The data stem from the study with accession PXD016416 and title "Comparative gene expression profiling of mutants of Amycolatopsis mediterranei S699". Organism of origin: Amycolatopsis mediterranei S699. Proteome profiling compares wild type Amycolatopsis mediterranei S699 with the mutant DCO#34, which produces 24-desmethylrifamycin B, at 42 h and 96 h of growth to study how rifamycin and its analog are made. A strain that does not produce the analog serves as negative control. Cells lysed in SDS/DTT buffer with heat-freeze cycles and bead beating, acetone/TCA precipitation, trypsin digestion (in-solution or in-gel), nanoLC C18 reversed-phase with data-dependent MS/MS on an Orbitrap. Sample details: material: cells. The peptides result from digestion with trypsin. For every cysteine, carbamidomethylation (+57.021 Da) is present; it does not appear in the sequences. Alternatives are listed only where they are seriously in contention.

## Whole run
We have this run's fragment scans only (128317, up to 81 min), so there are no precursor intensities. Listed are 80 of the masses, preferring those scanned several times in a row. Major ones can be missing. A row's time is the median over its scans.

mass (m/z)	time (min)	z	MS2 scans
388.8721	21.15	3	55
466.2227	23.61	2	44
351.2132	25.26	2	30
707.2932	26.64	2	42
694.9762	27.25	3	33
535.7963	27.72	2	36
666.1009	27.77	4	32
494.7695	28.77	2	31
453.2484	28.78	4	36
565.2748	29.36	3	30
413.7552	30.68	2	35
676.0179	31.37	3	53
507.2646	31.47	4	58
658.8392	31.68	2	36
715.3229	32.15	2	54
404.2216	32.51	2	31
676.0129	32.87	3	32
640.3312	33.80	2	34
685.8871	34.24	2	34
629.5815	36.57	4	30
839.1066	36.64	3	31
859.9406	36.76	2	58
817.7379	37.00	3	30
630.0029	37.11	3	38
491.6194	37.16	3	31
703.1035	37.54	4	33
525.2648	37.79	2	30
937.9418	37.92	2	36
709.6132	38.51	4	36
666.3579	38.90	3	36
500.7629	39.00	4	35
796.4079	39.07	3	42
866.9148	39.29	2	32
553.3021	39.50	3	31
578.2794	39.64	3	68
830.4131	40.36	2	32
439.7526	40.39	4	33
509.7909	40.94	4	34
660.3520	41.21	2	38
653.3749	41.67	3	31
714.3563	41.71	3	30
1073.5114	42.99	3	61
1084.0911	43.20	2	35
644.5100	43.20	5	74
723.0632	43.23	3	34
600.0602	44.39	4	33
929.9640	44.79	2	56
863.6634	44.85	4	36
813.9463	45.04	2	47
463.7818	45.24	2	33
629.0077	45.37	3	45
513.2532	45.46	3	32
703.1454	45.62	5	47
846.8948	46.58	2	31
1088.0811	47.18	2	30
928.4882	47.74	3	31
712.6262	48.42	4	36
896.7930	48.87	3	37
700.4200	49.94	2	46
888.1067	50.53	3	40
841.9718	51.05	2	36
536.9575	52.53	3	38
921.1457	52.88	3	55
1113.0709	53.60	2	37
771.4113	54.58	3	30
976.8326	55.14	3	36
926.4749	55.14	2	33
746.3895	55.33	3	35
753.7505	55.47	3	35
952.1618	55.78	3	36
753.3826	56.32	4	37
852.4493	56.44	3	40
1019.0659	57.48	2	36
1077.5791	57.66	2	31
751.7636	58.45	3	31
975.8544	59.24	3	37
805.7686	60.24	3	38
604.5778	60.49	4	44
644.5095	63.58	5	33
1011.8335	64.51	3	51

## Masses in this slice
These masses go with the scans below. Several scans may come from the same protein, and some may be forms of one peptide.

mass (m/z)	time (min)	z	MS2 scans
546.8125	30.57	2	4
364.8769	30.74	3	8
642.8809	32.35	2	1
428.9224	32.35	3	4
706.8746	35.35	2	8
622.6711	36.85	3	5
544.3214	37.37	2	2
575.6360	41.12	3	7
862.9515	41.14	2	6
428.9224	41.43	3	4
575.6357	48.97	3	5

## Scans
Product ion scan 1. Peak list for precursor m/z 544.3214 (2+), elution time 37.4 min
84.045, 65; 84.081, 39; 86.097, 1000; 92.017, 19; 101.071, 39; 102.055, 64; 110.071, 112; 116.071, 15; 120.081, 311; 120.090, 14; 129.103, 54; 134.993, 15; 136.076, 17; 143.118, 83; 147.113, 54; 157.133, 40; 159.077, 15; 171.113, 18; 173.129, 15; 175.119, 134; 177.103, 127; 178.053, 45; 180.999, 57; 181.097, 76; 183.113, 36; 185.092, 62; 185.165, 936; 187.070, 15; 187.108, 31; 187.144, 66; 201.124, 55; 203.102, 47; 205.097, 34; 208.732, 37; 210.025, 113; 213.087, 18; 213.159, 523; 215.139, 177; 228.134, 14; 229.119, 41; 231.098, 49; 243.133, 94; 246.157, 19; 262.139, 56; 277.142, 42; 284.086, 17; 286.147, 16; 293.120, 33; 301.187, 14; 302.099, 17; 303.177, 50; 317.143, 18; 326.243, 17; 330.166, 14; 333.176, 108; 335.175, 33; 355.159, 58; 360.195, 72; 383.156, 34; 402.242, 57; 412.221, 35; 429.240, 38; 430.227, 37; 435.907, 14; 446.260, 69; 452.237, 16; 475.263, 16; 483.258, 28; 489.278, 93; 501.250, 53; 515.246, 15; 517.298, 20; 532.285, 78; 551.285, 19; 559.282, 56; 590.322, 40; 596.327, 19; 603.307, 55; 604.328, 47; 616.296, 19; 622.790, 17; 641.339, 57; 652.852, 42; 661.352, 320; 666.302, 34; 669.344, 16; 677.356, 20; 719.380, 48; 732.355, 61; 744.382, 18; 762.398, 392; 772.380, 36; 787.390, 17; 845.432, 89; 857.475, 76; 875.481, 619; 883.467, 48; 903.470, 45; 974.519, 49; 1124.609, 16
Peak annotations: 86.10 is Imm-L/I; 185.17 is a2; 875.48 is y9; 213.16 is b2; 762.40 is y8; 661.35 is y7; 215.14 is internal LT; 333.18 is y3; 857.48 is y9-H2O; 446.26 is y4; 187.14 is internal LT-CO; 262.14 is y2; 147.11 is y1; 129.10 is y1-H2O; 604.33 is y6; 84.08 is Imm-K-NH3; 517.30 is y5; 744.38 is y8-H2O; 317.14 is internal TGSA; 326.24 is b3; 187.07 is internal AD; 159.08 is internal TG
Putative peptide: LVLTGSALADK
Conf.: very strong
Source protein: Peptidase M16 (RAM_05845, A0A9R0NSA7)

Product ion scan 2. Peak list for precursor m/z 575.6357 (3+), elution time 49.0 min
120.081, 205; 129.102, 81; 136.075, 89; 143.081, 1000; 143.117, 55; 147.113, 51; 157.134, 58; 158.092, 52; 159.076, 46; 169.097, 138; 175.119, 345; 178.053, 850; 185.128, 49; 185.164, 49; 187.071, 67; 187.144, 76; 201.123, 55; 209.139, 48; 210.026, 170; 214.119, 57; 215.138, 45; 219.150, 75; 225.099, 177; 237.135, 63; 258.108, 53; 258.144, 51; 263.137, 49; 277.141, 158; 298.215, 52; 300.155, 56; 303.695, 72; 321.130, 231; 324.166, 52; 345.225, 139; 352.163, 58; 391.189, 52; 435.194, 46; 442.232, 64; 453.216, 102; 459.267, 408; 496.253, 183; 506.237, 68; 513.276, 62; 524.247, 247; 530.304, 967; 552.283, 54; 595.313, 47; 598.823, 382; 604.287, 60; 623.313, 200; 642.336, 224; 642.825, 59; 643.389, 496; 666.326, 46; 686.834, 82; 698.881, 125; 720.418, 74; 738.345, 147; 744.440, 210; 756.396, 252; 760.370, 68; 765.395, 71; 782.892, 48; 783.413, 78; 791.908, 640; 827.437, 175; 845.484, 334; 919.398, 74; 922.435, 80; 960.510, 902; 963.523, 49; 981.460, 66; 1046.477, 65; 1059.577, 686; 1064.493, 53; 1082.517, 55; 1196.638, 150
Peak annotations: 143.08 is b2; 530.30 is y5; 960.51 is y9; 1059.58 is y10; 791.91 is y15²⁺; 643.39 is y6; 459.27 is y4; 598.82 is y11²⁺; 175.12 is y1; 845.48 is y8; 756.40 is y14²⁺; 642.34 is y12²⁺; 744.44 is y7; 225.10 is internal SH; 827.44 is y16²⁺; 1196.64 is y11; 345.23 is y3; 698.88 is y13²⁺; 187.14 is internal TL-CO; 765.40 is b8; 187.07 is internal AD; 981.46 is b10; 442.23 is b5; 237.14 is internal HV; 513.28 is y5-NH3; 157.13 is internal LA-CO; 352.16 is internal HVD; 214.12 is b3; 300.16 is internal ADL; 201.12 is internal LS; 1082.52 is b11; 258.11 is internal AAD; 1064.49 is b11-H2O; 324.17 is internal SHV; 158.09 is y1-NH3; 185.13 is internal LA; 209.14 is internal HV-CO; 666.33 is b7; 159.08 is internal AD-CO; 215.14 is internal TL
Putative peptide: AAADLSHVDTTLANGLR
Conf.: very strong
Source protein: Peptidase M16 (RAM_05845, A0A9R0NSA7)

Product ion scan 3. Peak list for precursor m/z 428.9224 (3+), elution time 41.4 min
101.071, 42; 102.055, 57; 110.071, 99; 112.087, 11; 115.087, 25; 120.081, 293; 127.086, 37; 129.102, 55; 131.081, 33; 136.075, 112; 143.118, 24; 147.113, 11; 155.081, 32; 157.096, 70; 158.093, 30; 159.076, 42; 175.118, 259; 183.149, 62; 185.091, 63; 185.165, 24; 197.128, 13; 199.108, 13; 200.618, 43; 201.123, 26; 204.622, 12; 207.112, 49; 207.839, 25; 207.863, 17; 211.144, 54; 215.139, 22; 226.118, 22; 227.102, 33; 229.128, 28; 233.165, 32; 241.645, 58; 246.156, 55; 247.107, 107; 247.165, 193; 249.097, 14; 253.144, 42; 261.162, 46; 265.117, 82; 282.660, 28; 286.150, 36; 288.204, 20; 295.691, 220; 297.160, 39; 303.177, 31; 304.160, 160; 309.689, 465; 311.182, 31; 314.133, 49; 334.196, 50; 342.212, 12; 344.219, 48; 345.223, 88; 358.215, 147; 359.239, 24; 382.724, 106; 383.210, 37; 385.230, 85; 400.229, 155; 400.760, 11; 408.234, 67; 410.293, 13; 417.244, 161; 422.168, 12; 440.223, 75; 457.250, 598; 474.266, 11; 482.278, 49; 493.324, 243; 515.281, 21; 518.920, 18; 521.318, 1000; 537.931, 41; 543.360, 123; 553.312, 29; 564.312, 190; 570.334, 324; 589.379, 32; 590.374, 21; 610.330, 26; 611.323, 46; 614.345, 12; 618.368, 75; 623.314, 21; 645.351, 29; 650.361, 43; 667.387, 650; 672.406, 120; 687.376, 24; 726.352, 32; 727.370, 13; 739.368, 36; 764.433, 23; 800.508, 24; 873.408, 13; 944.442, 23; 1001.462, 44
Peak annotations: 521.32 is b5; 667.39 is y6; 457.25 is y4; 309.69 is b6²⁺; 570.33 is y5; 175.12 is y1; 493.32 is a5; 400.23 is y3; 358.22 is b7²⁺; 382.72 is y7²⁺; 618.37 is b6; 440.22 is y4-NH3; 408.23 is b4; 183.15 is internal PL-CO; 211.14 is internal PL; 334.20 is y6²⁺; 261.16 is b5²⁺; 200.62 is y3²⁺; 650.36 is y6-NH3; 101.07 is Imm-Q; 127.09 is a2; 286.15 is y2-NH3; 155.08 is b2; 311.18 is b3; 303.18 is y2; 158.09 is y1-NH3; 553.31 is y5-NH3; 229.13 is y4²⁺; 764.43 is y7; 226.12 is internal PQ; 590.37 is a6; 204.62 is b4²⁺; 112.09 is Imm-R-NH3
Putative peptide: GPRPLPPLGPQR
Conf.: very strong
Source protein: Peptidase M16 (RAM_05845, A0A9R0NSA7)

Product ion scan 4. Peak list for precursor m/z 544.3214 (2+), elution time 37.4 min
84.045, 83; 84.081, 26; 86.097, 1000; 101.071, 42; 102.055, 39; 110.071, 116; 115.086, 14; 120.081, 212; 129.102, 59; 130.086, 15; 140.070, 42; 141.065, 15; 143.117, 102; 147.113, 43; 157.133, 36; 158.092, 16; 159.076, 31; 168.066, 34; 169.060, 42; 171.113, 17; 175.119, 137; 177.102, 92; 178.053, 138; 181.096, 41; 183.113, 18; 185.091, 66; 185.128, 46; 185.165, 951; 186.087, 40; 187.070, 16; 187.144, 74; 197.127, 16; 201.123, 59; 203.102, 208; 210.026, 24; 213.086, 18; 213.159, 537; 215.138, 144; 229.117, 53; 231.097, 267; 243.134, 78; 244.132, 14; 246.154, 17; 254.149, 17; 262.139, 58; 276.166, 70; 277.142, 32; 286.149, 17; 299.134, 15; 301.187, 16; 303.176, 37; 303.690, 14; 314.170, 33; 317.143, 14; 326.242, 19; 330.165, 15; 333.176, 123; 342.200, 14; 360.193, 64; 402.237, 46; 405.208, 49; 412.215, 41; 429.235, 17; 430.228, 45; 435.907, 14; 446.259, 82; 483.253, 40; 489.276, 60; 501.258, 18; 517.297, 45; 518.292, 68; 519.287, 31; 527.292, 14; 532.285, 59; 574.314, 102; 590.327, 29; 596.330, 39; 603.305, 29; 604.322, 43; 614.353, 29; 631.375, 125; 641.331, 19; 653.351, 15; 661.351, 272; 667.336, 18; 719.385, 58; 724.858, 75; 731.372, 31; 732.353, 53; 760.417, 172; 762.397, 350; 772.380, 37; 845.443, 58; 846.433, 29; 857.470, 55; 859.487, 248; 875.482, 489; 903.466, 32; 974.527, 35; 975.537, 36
The same precursor as scan 1 and at about the same time. Recurring here: that scan's y2, y3, y4, y5, y6, y7, y8 and y9.
Peak annotations: 86.10 is Imm-L/I; 185.17 is a2; 213.16 is b2; 875.48 is y9; 762.40 is y8; 661.35 is y7; 215.14 is internal LT; 333.18 is y3; 446.26 is y4; 187.14 is internal LT-CO; 129.10 is y1-H2O; 262.14 is y2; 857.47 is y9-H2O; 185.13 is internal AL; 517.30 is y5; 147.11 is y1; 604.32 is y6; 157.13 is internal AL-CO; 159.08 is internal TG; 84.08 is Imm-K-NH3; 326.24 is b3; 429.24 is y4-NH3; 187.07 is internal AD; 197.13 is internal LT-H2O; 130.09 is y1-NH3; 141.07 is internal TG-H2O; 317.14 is internal TGSA; 244.13 is y2-H2O
Putative peptide: LVLTGSALADK
Conf.: very strong
Source protein: Peptidase M16 (RAM_05845, A0A9R0NSA7)
Likely also present: TEVELLETR, charge 2, m/z 545.29; its peaks: 175.12 is y1; 231.10 is b2; 276.17 is y2; 330.17 is b3; 405.21 is y3; 518.29 is y4; 631.38 is y5; 760.42 is y6; 859.49 is y7

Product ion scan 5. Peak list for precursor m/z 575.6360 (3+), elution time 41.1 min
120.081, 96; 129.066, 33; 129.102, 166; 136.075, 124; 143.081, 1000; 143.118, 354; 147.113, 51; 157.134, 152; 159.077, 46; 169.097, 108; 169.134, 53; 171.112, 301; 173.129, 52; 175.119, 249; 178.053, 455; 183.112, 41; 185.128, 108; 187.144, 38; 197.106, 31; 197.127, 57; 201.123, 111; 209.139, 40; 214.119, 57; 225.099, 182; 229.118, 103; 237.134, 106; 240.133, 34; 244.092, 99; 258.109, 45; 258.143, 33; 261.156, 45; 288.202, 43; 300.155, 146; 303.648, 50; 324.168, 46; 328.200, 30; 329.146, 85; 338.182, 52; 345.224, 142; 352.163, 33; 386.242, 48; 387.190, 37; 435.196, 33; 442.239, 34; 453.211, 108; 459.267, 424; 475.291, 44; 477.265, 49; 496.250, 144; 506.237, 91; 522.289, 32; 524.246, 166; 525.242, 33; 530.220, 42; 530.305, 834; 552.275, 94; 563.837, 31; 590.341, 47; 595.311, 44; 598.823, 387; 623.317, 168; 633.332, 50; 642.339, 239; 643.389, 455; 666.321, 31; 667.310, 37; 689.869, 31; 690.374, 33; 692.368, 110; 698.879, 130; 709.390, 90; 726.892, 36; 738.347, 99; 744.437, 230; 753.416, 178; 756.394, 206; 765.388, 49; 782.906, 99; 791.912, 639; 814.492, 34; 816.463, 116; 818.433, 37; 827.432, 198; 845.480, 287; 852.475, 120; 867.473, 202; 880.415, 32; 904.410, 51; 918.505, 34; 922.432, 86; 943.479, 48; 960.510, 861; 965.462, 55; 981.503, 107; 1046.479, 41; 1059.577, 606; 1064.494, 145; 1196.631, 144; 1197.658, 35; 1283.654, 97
The same precursor as scan 2, but 8 min earlier. Shared peaks include scan 2's y10, y11, y11²⁺, y12²⁺, y13²⁺, y14²⁺, y15²⁺ and y16²⁺.
Peak annotations: 143.08 is b2; 960.51 is y9; 530.31 is y5; 791.91 is y15²⁺; 1059.58 is y10; 643.39 is y6; 459.27 is y4; 598.82 is y11²⁺; 143.12 is internal GL-CO; 171.11 is internal GL; 845.48 is y8; 175.12 is y1; 642.34 is y12²⁺; 744.44 is y7; 756.39 is y14²⁺; 827.43 is y16²⁺; 225.10 is internal SH; 157.13 is internal LA-CO; 300.16 is internal ADL; 1064.49 is b11-H2O; 1196.63 is y11; 345.22 is y3; 698.88 is y13²⁺; 201.12 is internal LS; 453.21 is internal DLSH; 185.13 is internal LA; 237.13 is internal HV; 229.12 is internal DL; 782.91 is y15-H2O²⁺; 329.15 is b4; 214.12 is b3; 173.13 is internal LS-CO; 338.18 is internal LSH; 633.33 is y12-H2O²⁺; 765.39 is b8; 943.48 is y9-NH3; 324.17 is internal SHV; 258.11 is internal AAD; 288.20 is y2; 183.11 is internal LS-H2O; 209.14 is internal HV-CO; 818.43 is y16-H2O²⁺; 387.19 is internal ADLS; 442.24 is y4-NH3; 352.16 is internal HVD; 690.37 is y13-NH3²⁺; 880.42 is b9; 689.87 is y13-H2O²⁺; 666.32 is b7; 328.20 is y3-NH3
Putative peptide: AAADLSHVDTTLANGLR
Conf.: very strong
Source protein: Peptidase M16 (RAM_05845, A0A9R0NSA7)

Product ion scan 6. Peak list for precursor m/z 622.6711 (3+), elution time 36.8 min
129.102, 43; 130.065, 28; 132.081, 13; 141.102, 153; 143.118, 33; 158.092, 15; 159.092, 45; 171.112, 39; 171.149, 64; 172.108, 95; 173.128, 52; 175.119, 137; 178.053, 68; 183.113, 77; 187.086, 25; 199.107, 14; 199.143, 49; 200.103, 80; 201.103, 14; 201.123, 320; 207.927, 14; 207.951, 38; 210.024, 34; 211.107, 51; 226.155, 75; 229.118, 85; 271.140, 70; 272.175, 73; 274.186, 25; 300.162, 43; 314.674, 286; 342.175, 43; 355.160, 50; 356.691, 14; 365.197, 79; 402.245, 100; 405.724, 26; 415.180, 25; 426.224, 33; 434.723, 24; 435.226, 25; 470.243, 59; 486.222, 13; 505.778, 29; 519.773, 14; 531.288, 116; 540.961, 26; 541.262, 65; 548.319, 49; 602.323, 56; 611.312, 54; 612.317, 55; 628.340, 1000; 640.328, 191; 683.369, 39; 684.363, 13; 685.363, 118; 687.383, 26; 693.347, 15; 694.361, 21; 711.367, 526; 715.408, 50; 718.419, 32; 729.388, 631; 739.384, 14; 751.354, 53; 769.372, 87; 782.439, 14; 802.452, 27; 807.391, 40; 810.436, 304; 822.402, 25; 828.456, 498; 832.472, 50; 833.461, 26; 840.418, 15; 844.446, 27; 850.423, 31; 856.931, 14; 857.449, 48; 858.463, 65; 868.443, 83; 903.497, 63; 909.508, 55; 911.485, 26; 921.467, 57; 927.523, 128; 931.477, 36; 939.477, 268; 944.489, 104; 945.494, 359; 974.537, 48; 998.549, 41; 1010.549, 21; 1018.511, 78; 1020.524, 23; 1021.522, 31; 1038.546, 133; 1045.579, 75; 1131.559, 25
Peak annotations: 628.34 is y5; 729.39 is y6; 828.46 is y7; 201.12 is a2; 314.67 is y5²⁺; 939.48 is b9; 640.33 is internal PKAEDV; 175.12 is y1; 1038.55 is b10; 927.52 is y8; 531.29 is y4; 402.25 is y3; 769.37 is b7; 229.12 is b2; 868.44 is b8; 365.20 is y6²⁺; 226.16 is internal PK; 541.26 is internal PKAED; 171.15 is internal VV-CO; 470.24 is b9²⁺; 921.47 is b9-H2O; 909.51 is y8-H2O; 611.31 is y5-NH3; 751.35 is b7-H2O; 211.11 is b2-H2O; 355.16 is internal PEQ; 199.14 is internal VV; 171.11 is internal VA; 143.12 is internal VA-CO; 850.42 is b8-H2O; 1021.52 is b10-NH3; 405.72 is y7-H2O²⁺; 911.49 is a9; 415.18 is internal AEDV; 274.19 is y2; 435.23 is b8²⁺ 13C; 434.72 is b8²⁺; 1010.55 is a10; 158.09 is y1-NH3; 519.77 is b10²⁺; 199.11 is internal TP
Putative peptide: EVPKAEDVAVVTPEQVR
Conf.: very strong
Source protein: Peptidase M16 (RAM_05845, A0A9R0NSA7)

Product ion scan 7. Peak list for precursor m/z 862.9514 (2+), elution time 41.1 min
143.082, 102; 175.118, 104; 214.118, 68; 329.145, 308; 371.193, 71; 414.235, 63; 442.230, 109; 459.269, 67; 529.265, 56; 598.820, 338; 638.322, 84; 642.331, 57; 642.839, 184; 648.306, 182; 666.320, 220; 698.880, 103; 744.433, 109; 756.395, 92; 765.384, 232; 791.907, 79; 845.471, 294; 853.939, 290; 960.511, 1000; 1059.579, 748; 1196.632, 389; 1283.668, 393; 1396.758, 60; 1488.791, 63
The same neutral mass as scan 5, in a different charge state and at about the same time. Shared peaks include that scan's y9, y10, y11, y11²⁺, y12²⁺, y13²⁺, y14²⁺ and y15²⁺.
Peak annotations: 960.51 is y9; 1059.58 is y10; 1283.67 is y12; 1196.63 is y11; 598.82 is y11²⁺; 329.15 is b4; 845.47 is y8; 853.94 is prec-H2O²⁺; 765.38 is b8; 666.32 is b7; 648.31 is b7-H2O; 442.23 is b5; 744.43 is y7; 175.12 is y1; 698.88 is y13²⁺; 143.08 is b2; 756.40 is y14²⁺; 638.32 is a7; 791.91 is y15²⁺; 371.19 is internal AADL; 214.12 is b3; 459.27 is y4; 414.24 is y8-H2O²⁺; 1396.76 is y13; 642.33 is y12²⁺; 529.27 is b6
Putative peptide: AAADLSHVDTTLANGLR
Conf.: very strong
Source protein: Peptidase M16 (RAM_05845, A0A9R0NSA7)

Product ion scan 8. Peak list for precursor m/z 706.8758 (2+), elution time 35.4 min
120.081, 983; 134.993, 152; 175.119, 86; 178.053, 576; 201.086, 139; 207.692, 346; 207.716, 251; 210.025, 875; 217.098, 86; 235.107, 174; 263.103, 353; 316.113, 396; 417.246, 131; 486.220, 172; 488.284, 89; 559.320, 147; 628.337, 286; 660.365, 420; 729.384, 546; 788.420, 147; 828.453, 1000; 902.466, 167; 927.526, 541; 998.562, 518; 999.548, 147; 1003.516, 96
Relative to scan 6, the neutral mass is about 453.25 Da lighter. Recurring here: scan 6's y1, y5, y6, y7 and y8. Shifted by that mass: that scan's b7 to 316.11 (b3 here), b9 to 486.22 (b5 here).
Peak annotations: 828.45 is y7; 729.38 is y6; 927.53 is y8; 998.56 is y9; 316.11 is b3; 628.34 is y5; 486.22 is b5; 201.09 is b2; 175.12 is y1
Putative peptide: AEDVAVVTPEQVR
Conf.: very strong
Source protein: Peptidase M16 (RAM_05845, A0A9R0NSA7)
Likely also present: FDFTNQTAAAQAK, charge 2, m/z 706.84; its peaks: 263.10 is b2; 417.25 is y4; 488.28 is y5; 559.32 is y6; 660.37 is y7; 788.42 is y8; 902.47 is y9; 1003.52 is y10

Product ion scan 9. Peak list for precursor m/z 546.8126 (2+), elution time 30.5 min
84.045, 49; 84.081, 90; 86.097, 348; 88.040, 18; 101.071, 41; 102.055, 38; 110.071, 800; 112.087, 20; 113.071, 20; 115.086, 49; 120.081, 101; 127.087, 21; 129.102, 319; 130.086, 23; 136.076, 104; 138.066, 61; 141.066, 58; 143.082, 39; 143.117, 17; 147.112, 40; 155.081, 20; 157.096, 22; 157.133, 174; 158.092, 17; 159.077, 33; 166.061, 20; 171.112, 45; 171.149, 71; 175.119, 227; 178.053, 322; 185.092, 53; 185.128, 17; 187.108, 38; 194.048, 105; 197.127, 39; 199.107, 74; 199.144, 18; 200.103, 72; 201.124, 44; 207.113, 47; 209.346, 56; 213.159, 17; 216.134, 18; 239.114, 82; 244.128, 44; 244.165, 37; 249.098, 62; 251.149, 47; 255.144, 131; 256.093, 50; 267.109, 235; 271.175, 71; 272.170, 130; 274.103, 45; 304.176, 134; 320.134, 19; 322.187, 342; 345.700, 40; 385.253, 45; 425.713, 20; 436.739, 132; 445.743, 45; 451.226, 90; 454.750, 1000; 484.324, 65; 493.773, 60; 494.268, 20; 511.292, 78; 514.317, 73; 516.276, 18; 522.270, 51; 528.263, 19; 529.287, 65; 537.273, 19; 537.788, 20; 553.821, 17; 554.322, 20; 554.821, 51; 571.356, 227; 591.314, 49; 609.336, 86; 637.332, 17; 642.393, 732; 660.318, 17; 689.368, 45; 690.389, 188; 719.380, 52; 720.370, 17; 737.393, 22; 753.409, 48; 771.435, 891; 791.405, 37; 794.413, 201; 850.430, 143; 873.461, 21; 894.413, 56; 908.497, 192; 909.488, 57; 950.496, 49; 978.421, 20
Peak annotations: 454.75 is y8²⁺; 771.44 is y7; 110.07 is Imm-H; 642.39 is y6; 86.10 is Imm-L/I; 322.19 is b3; 267.11 is internal HE; 175.12 is y1; 571.36 is y5; 908.50 is y8; 157.13 is a2; 304.18 is b3-H2O; 255.14 is y2-NH3; 272.17 is y2; 451.23 is b4; 239.11 is internal HE-CO; 511.29 is y9²⁺; 484.32 is y4; 249.10 is internal HE-H2O; 141.07 is internal AS-H2O; 522.27 is b5; 84.05 is Imm-E-H2O; 251.15 is internal LH; 445.74 is y8-H2O²⁺; 385.25 is y3; 102.06 is Imm-E; 187.11 is internal SV; 159.08 is internal AS; 494.27 is a5; 112.09 is Imm-R-NH3; 213.16 is internal VL; 158.09 is y1-NH3; 185.13 is b2
Putative peptide: ALHEASVLPR
Conf.: very strong
Source protein: Peptidase M16 (RAM_05845, A0A9R0NSA7)

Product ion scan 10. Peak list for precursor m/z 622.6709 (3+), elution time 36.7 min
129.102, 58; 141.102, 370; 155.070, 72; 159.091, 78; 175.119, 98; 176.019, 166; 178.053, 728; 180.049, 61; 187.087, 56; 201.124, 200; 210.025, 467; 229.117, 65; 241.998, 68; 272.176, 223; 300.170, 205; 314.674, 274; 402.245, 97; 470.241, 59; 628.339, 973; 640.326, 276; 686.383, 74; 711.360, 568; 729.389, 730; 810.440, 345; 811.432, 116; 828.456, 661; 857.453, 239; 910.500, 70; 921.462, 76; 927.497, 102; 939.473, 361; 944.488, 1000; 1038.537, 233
The same precursor as scan 6 and at about the same time. The peaks in common include scan 6's b9²⁺, b10, y1, y3, y5, y5²⁺, y6 and y7.
Peak annotations: 628.34 is y5; 729.39 is y6; 828.46 is y7; 939.47 is b9; 810.44 is y7-H2O; 640.33 is internal PKAEDV; 314.67 is y5²⁺; 1038.54 is b10; 201.12 is a2; 811.43 is y7-NH3; 175.12 is y1; 402.25 is y3; 921.46 is b9-H2O; 910.50 is y8-NH3; 229.12 is b2; 470.24 is b9²⁺
Putative peptide: EVPKAEDVAVVTPEQVR
Conf.: strong
Source protein: Peptidase M16 (RAM_05845, A0A9R0NSA7)

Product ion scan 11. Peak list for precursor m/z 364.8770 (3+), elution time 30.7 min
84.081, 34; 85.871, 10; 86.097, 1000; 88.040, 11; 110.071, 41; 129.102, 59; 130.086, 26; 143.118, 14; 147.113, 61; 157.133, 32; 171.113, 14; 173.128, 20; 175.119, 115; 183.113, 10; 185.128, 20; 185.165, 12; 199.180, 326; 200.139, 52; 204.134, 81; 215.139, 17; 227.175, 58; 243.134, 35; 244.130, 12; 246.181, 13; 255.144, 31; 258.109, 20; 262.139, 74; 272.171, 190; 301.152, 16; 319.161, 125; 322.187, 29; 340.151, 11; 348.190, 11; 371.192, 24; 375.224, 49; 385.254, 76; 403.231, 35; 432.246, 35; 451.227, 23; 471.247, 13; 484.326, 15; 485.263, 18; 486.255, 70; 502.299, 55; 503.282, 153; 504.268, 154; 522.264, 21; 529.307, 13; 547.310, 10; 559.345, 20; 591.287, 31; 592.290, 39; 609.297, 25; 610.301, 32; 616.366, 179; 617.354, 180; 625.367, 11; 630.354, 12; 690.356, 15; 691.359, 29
Same neutral mass as scan 9, in a different charge state and at about the same time. Shared peaks include scan 9's b2, b3, b4, b5, y1, y2, y3 and y4.
Peak annotations: 86.10 is Imm-L/I; 272.17 is y2; 175.12 is y1; 385.25 is y3; 110.07 is Imm-H; 157.13 is a2; 255.14 is y2-NH3; 591.29 is b6-H2O; 322.19 is b3; 609.30 is b6; 451.23 is b4; 522.26 is b5; 185.13 is b2; 484.33 is y4; 690.36 is b7-H2O; 625.37 is y6-NH3
Putative peptide: ALHEASVLPR
Conf.: very strong
Source protein: Peptidase M16 (RAM_05845, A0A9R0NSA7)
Likely also present: IIALDGK, charge 2, m/z 365.23; its peaks: 147.11 is y1; 204.13 is y2; 227.18 is b2; 319.16 is y3; 432.25 is y4; 503.28 is y5; 616.37 is y6

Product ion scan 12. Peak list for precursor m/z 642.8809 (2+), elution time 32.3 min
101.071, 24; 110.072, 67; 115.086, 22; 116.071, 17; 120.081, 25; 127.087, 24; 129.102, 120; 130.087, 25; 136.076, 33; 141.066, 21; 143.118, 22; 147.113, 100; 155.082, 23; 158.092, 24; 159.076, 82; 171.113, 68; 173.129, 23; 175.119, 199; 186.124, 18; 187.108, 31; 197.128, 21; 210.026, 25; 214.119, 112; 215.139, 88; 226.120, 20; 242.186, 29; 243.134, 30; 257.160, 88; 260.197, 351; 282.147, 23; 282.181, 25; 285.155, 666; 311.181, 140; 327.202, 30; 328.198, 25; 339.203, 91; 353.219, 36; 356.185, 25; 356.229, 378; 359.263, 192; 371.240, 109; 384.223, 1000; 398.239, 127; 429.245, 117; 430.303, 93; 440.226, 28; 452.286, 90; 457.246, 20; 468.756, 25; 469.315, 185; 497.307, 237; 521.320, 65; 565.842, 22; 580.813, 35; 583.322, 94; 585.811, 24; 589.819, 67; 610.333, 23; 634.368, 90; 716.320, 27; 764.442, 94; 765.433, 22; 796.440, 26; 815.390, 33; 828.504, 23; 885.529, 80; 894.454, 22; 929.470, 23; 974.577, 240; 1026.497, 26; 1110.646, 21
The same neutral mass as scan 3, at another charge, but 9 min earlier. Recurring here: scan 3's b2, b3, b5, y1 and y7.
Peak annotations: 974.58 is y9; 175.12 is y1; 311.18 is b3; 764.44 is y7; 634.37 is prec-NH3²⁺; 885.53 is b9; 521.32 is b5; 440.23 is y4-NH3; 127.09 is a2; 101.07 is Imm-Q; 158.09 is y1-NH3; 828.50 is b8; 155.08 is b2; 565.84 is y10²⁺; 1110.65 is b11
Putative peptide: GPRPLPPLGPQR
Conf.: very strong
Source protein: Peptidase M16 (RAM_05845, A0A9R0NSA7)

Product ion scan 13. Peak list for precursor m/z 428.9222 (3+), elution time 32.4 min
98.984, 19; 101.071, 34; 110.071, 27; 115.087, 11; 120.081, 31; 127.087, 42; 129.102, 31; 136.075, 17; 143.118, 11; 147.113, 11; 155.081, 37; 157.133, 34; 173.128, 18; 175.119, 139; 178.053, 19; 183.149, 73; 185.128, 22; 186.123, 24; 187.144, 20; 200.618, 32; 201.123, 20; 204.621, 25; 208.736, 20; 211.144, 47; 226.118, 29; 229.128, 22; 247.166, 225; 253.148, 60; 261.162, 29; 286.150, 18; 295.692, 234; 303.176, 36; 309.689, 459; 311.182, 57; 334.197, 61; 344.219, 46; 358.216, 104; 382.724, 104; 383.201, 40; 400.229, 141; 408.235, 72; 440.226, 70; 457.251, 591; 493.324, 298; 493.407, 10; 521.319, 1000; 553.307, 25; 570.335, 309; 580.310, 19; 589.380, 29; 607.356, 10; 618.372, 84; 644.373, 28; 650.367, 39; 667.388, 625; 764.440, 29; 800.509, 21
The same precursor as scan 3, but 9 min earlier. The peaks in common include that scan's y3²⁺, y4, y4²⁺, y5, y6, y6²⁺, y7 and y7²⁺.
Peak annotations: 521.32 is b5; 667.39 is y6; 457.25 is y4; 309.69 is b6²⁺; 570.34 is y5; 493.32 is a5; 400.23 is y3; 175.12 is y1; 382.72 is y7²⁺; 358.22 is b7²⁺; 618.37 is b6; 183.15 is internal PL-CO; 408.24 is b4; 440.23 is y4-NH3; 334.20 is y6²⁺; 311.18 is b3; 211.14 is internal PL; 127.09 is a2; 383.20 is y3-NH3; 650.37 is y6-NH3; 155.08 is b2; 303.18 is y2; 101.07 is Imm-Q; 200.62 is y3²⁺; 261.16 is b5²⁺; 226.12 is internal PQ; 764.44 is y7; 204.62 is b4²⁺; 553.31 is y5-NH3; 229.13 is y4²⁺; 286.15 is y2-NH3
Putative peptide: GPRPLPPLGPQR
Conf.: very strong
Source protein: Peptidase M16 (RAM_05845, A0A9R0NSA7)

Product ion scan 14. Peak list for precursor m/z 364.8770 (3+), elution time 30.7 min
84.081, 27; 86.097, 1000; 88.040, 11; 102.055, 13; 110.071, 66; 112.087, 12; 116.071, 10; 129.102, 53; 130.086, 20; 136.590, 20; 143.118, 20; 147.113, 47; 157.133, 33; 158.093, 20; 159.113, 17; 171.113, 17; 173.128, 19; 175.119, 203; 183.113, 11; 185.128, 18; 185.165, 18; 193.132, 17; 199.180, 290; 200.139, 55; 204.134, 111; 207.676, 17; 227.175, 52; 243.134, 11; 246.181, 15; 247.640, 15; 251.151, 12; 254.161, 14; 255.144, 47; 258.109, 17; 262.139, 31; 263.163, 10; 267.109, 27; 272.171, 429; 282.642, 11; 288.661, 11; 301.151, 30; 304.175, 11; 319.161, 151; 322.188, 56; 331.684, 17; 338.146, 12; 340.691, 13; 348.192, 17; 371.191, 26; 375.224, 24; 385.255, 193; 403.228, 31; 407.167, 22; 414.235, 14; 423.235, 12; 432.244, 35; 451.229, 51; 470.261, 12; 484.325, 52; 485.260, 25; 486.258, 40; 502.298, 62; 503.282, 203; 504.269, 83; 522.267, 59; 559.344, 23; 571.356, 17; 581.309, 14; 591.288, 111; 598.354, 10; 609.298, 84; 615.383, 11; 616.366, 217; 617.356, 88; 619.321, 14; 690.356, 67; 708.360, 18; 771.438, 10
The same precursor as scan 11 and at about the same time. The peaks in common include that scan's b3, b4, b5, b6, y1, y2, y3 and y4.
Peak annotations: 86.10 is Imm-L/I; 272.17 is y2; 175.12 is y1; 385.26 is y3; 591.29 is b6-H2O; 609.30 is b6; 690.36 is b7-H2O; 110.07 is Imm-H; 522.27 is b5; 322.19 is b3; 484.33 is y4; 451.23 is b4; 255.14 is y2-NH3; 157.13 is a2; 267.11 is internal HE; 136.59 is y2²⁺; 158.09 is y1-NH3; 185.13 is b2; 708.36 is b7; 193.13 is y3²⁺; 571.36 is y5; 254.16 is y2-H2O; 102.06 is Imm-E; 423.24 is a4; 112.09 is Imm-R-NH3; 251.15 is internal LH; 338.15 is internal HEA; 304.18 is b3-H2O; 771.44 is y7
Putative peptide: ALHEASVLPR
Conf.: very strong
Source protein: Peptidase M16 (RAM_05845, A0A9R0NSA7)
Likely also present: IIALDGK, charge 2, m/z 365.23; its peaks: 147.11 is y1; 204.13 is y2; 227.18 is b2; 319.16 is y3; 432.24 is y4; 503.28 is y5; 616.37 is y6

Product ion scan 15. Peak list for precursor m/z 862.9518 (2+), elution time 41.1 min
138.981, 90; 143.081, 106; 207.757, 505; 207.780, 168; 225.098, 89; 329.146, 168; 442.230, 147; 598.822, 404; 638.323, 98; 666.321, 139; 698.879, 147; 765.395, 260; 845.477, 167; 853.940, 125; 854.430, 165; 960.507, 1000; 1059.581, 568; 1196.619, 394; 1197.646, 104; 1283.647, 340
The same precursor as scan 7 and at about the same time. Shared peaks include scan 7's b8, y8, y9, y10, y11, y11²⁺, y12 and y13²⁺.
Peak annotations: 960.51 is y9; 1059.58 is y10; 598.82 is y11²⁺; 1196.62 is y11; 1283.65 is y12; 765.40 is b8; 329.15 is b4; 845.48 is y8; 854.43 is prec-NH3²⁺; 442.23 is b5; 698.88 is y13²⁺; 666.32 is b7; 853.94 is prec-H2O²⁺; 143.08 is b2; 638.32 is a7; 225.10 is internal SH
Putative peptide: AAADLSHVDTTLANGLR
Conf.: strong
Source protein: Peptidase M16 (RAM_05845, A0A9R0NSA7)

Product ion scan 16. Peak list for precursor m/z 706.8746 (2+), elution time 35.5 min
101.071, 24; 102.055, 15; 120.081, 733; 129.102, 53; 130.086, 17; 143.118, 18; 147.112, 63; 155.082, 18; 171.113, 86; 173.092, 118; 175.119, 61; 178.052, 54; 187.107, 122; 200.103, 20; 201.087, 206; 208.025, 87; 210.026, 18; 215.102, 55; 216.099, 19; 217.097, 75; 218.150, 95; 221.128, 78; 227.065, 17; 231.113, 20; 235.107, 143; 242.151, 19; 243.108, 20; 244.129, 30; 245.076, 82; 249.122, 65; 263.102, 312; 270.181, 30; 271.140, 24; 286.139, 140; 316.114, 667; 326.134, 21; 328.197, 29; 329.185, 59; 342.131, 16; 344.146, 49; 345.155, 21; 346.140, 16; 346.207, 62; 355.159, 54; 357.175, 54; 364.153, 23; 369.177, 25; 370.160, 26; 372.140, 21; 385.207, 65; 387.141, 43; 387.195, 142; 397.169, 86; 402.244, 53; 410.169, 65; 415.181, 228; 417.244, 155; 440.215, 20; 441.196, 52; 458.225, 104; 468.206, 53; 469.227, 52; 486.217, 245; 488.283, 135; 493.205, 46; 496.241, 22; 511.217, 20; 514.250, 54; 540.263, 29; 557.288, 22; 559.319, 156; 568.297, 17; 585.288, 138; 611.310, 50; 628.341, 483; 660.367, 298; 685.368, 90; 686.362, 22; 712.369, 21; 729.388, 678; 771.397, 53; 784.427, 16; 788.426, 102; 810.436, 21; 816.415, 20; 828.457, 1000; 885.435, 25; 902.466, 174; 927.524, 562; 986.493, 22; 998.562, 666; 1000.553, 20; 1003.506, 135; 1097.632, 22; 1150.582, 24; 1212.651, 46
The same precursor as scan 8 and at about the same time. Shared peaks include scan 8's b3, b5, y1, y5, y6, y7, y8 and y9.
Peak annotations: 828.46 is y7; 729.39 is y6; 316.11 is b3; 998.56 is y9; 927.52 is y8; 628.34 is y5; 486.22 is b5; 415.18 is b4; 201.09 is b2; 286.14 is internal DVA; 585.29 is b6; 187.11 is internal DV-CO; 173.09 is a2; 458.23 is a5; 397.17 is b4-H2O; 171.11 is internal VA; 245.08 is internal ED; 385.21 is internal DVAV; 175.12 is y1; 215.10 is internal DV; 357.18 is internal EQV; 355.16 is internal PEQ; 402.24 is y3; 468.21 is b5-H2O; 611.31 is y5-NH3; 344.15 is internal EDV; 1212.65 is y11; 270.18 is internal VAV; 101.07 is Imm-Q; 557.29 is a6; 1097.63 is y10; 712.37 is y6-NH3; 326.13 is internal EDV-H2O; 143.12 is internal VA-CO; 227.07 is internal ED-H2O; 102.06 is Imm-E
Putative peptide: AEDVAVVTPEQVR
Conf.: very strong
Source protein: Peptidase M16 (RAM_05845, A0A9R0NSA7)
Likely also present: FDFTNQTAAAQAK, charge 2, m/z 706.84; its peaks: 147.11 is y1; 218.15 is y2; 263.10 is b2; 346.21 is y3; 410.17 is b3; 417.24 is y4; 488.28 is y5; 511.22 is b4; 559.32 is y6; 660.37 is y7; 788.43 is y8; 902.47 is y9; 1150.58 is y11

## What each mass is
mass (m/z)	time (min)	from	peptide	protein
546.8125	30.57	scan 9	ALHEASVLPR	Peptidase M16 (A0A9R0NSA7)
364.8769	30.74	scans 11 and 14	ALHEASVLPR	Peptidase M16 (A0A9R0NSA7)
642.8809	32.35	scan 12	GPRPLPPLGPQR	Peptidase M16 (A0A9R0NSA7)
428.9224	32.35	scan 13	GPRPLPPLGPQR	Peptidase M16 (A0A9R0NSA7)
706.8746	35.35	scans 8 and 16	AEDVAVVTPEQVR	Peptidase M16 (A0A9R0NSA7)
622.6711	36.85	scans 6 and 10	EVPKAEDVAVVTPEQVR	Peptidase M16 (A0A9R0NSA7)
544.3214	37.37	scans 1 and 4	LVLTGSALADK	Peptidase M16 (A0A9R0NSA7)
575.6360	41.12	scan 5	AAADLSHVDTTLANGLR	Peptidase M16 (A0A9R0NSA7)
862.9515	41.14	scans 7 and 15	AAADLSHVDTTLANGLR	Peptidase M16 (A0A9R0NSA7)
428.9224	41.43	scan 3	GPRPLPPLGPQR	Peptidase M16 (A0A9R0NSA7)
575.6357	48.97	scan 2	AAADLSHVDTTLANGLR	Peptidase M16 (A0A9R0NSA7)

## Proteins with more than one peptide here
- Scans 1, 2, 3, 4, 5, 6, 7, 8, 9, 10, 11, 12, 13, 14, 15 and 16: 6 peptides of Peptidase M16 (RAM_05845, A0A9R0NSA7). These scans cover residues 18-46, 116-126 and 187-213 of its 459 residues.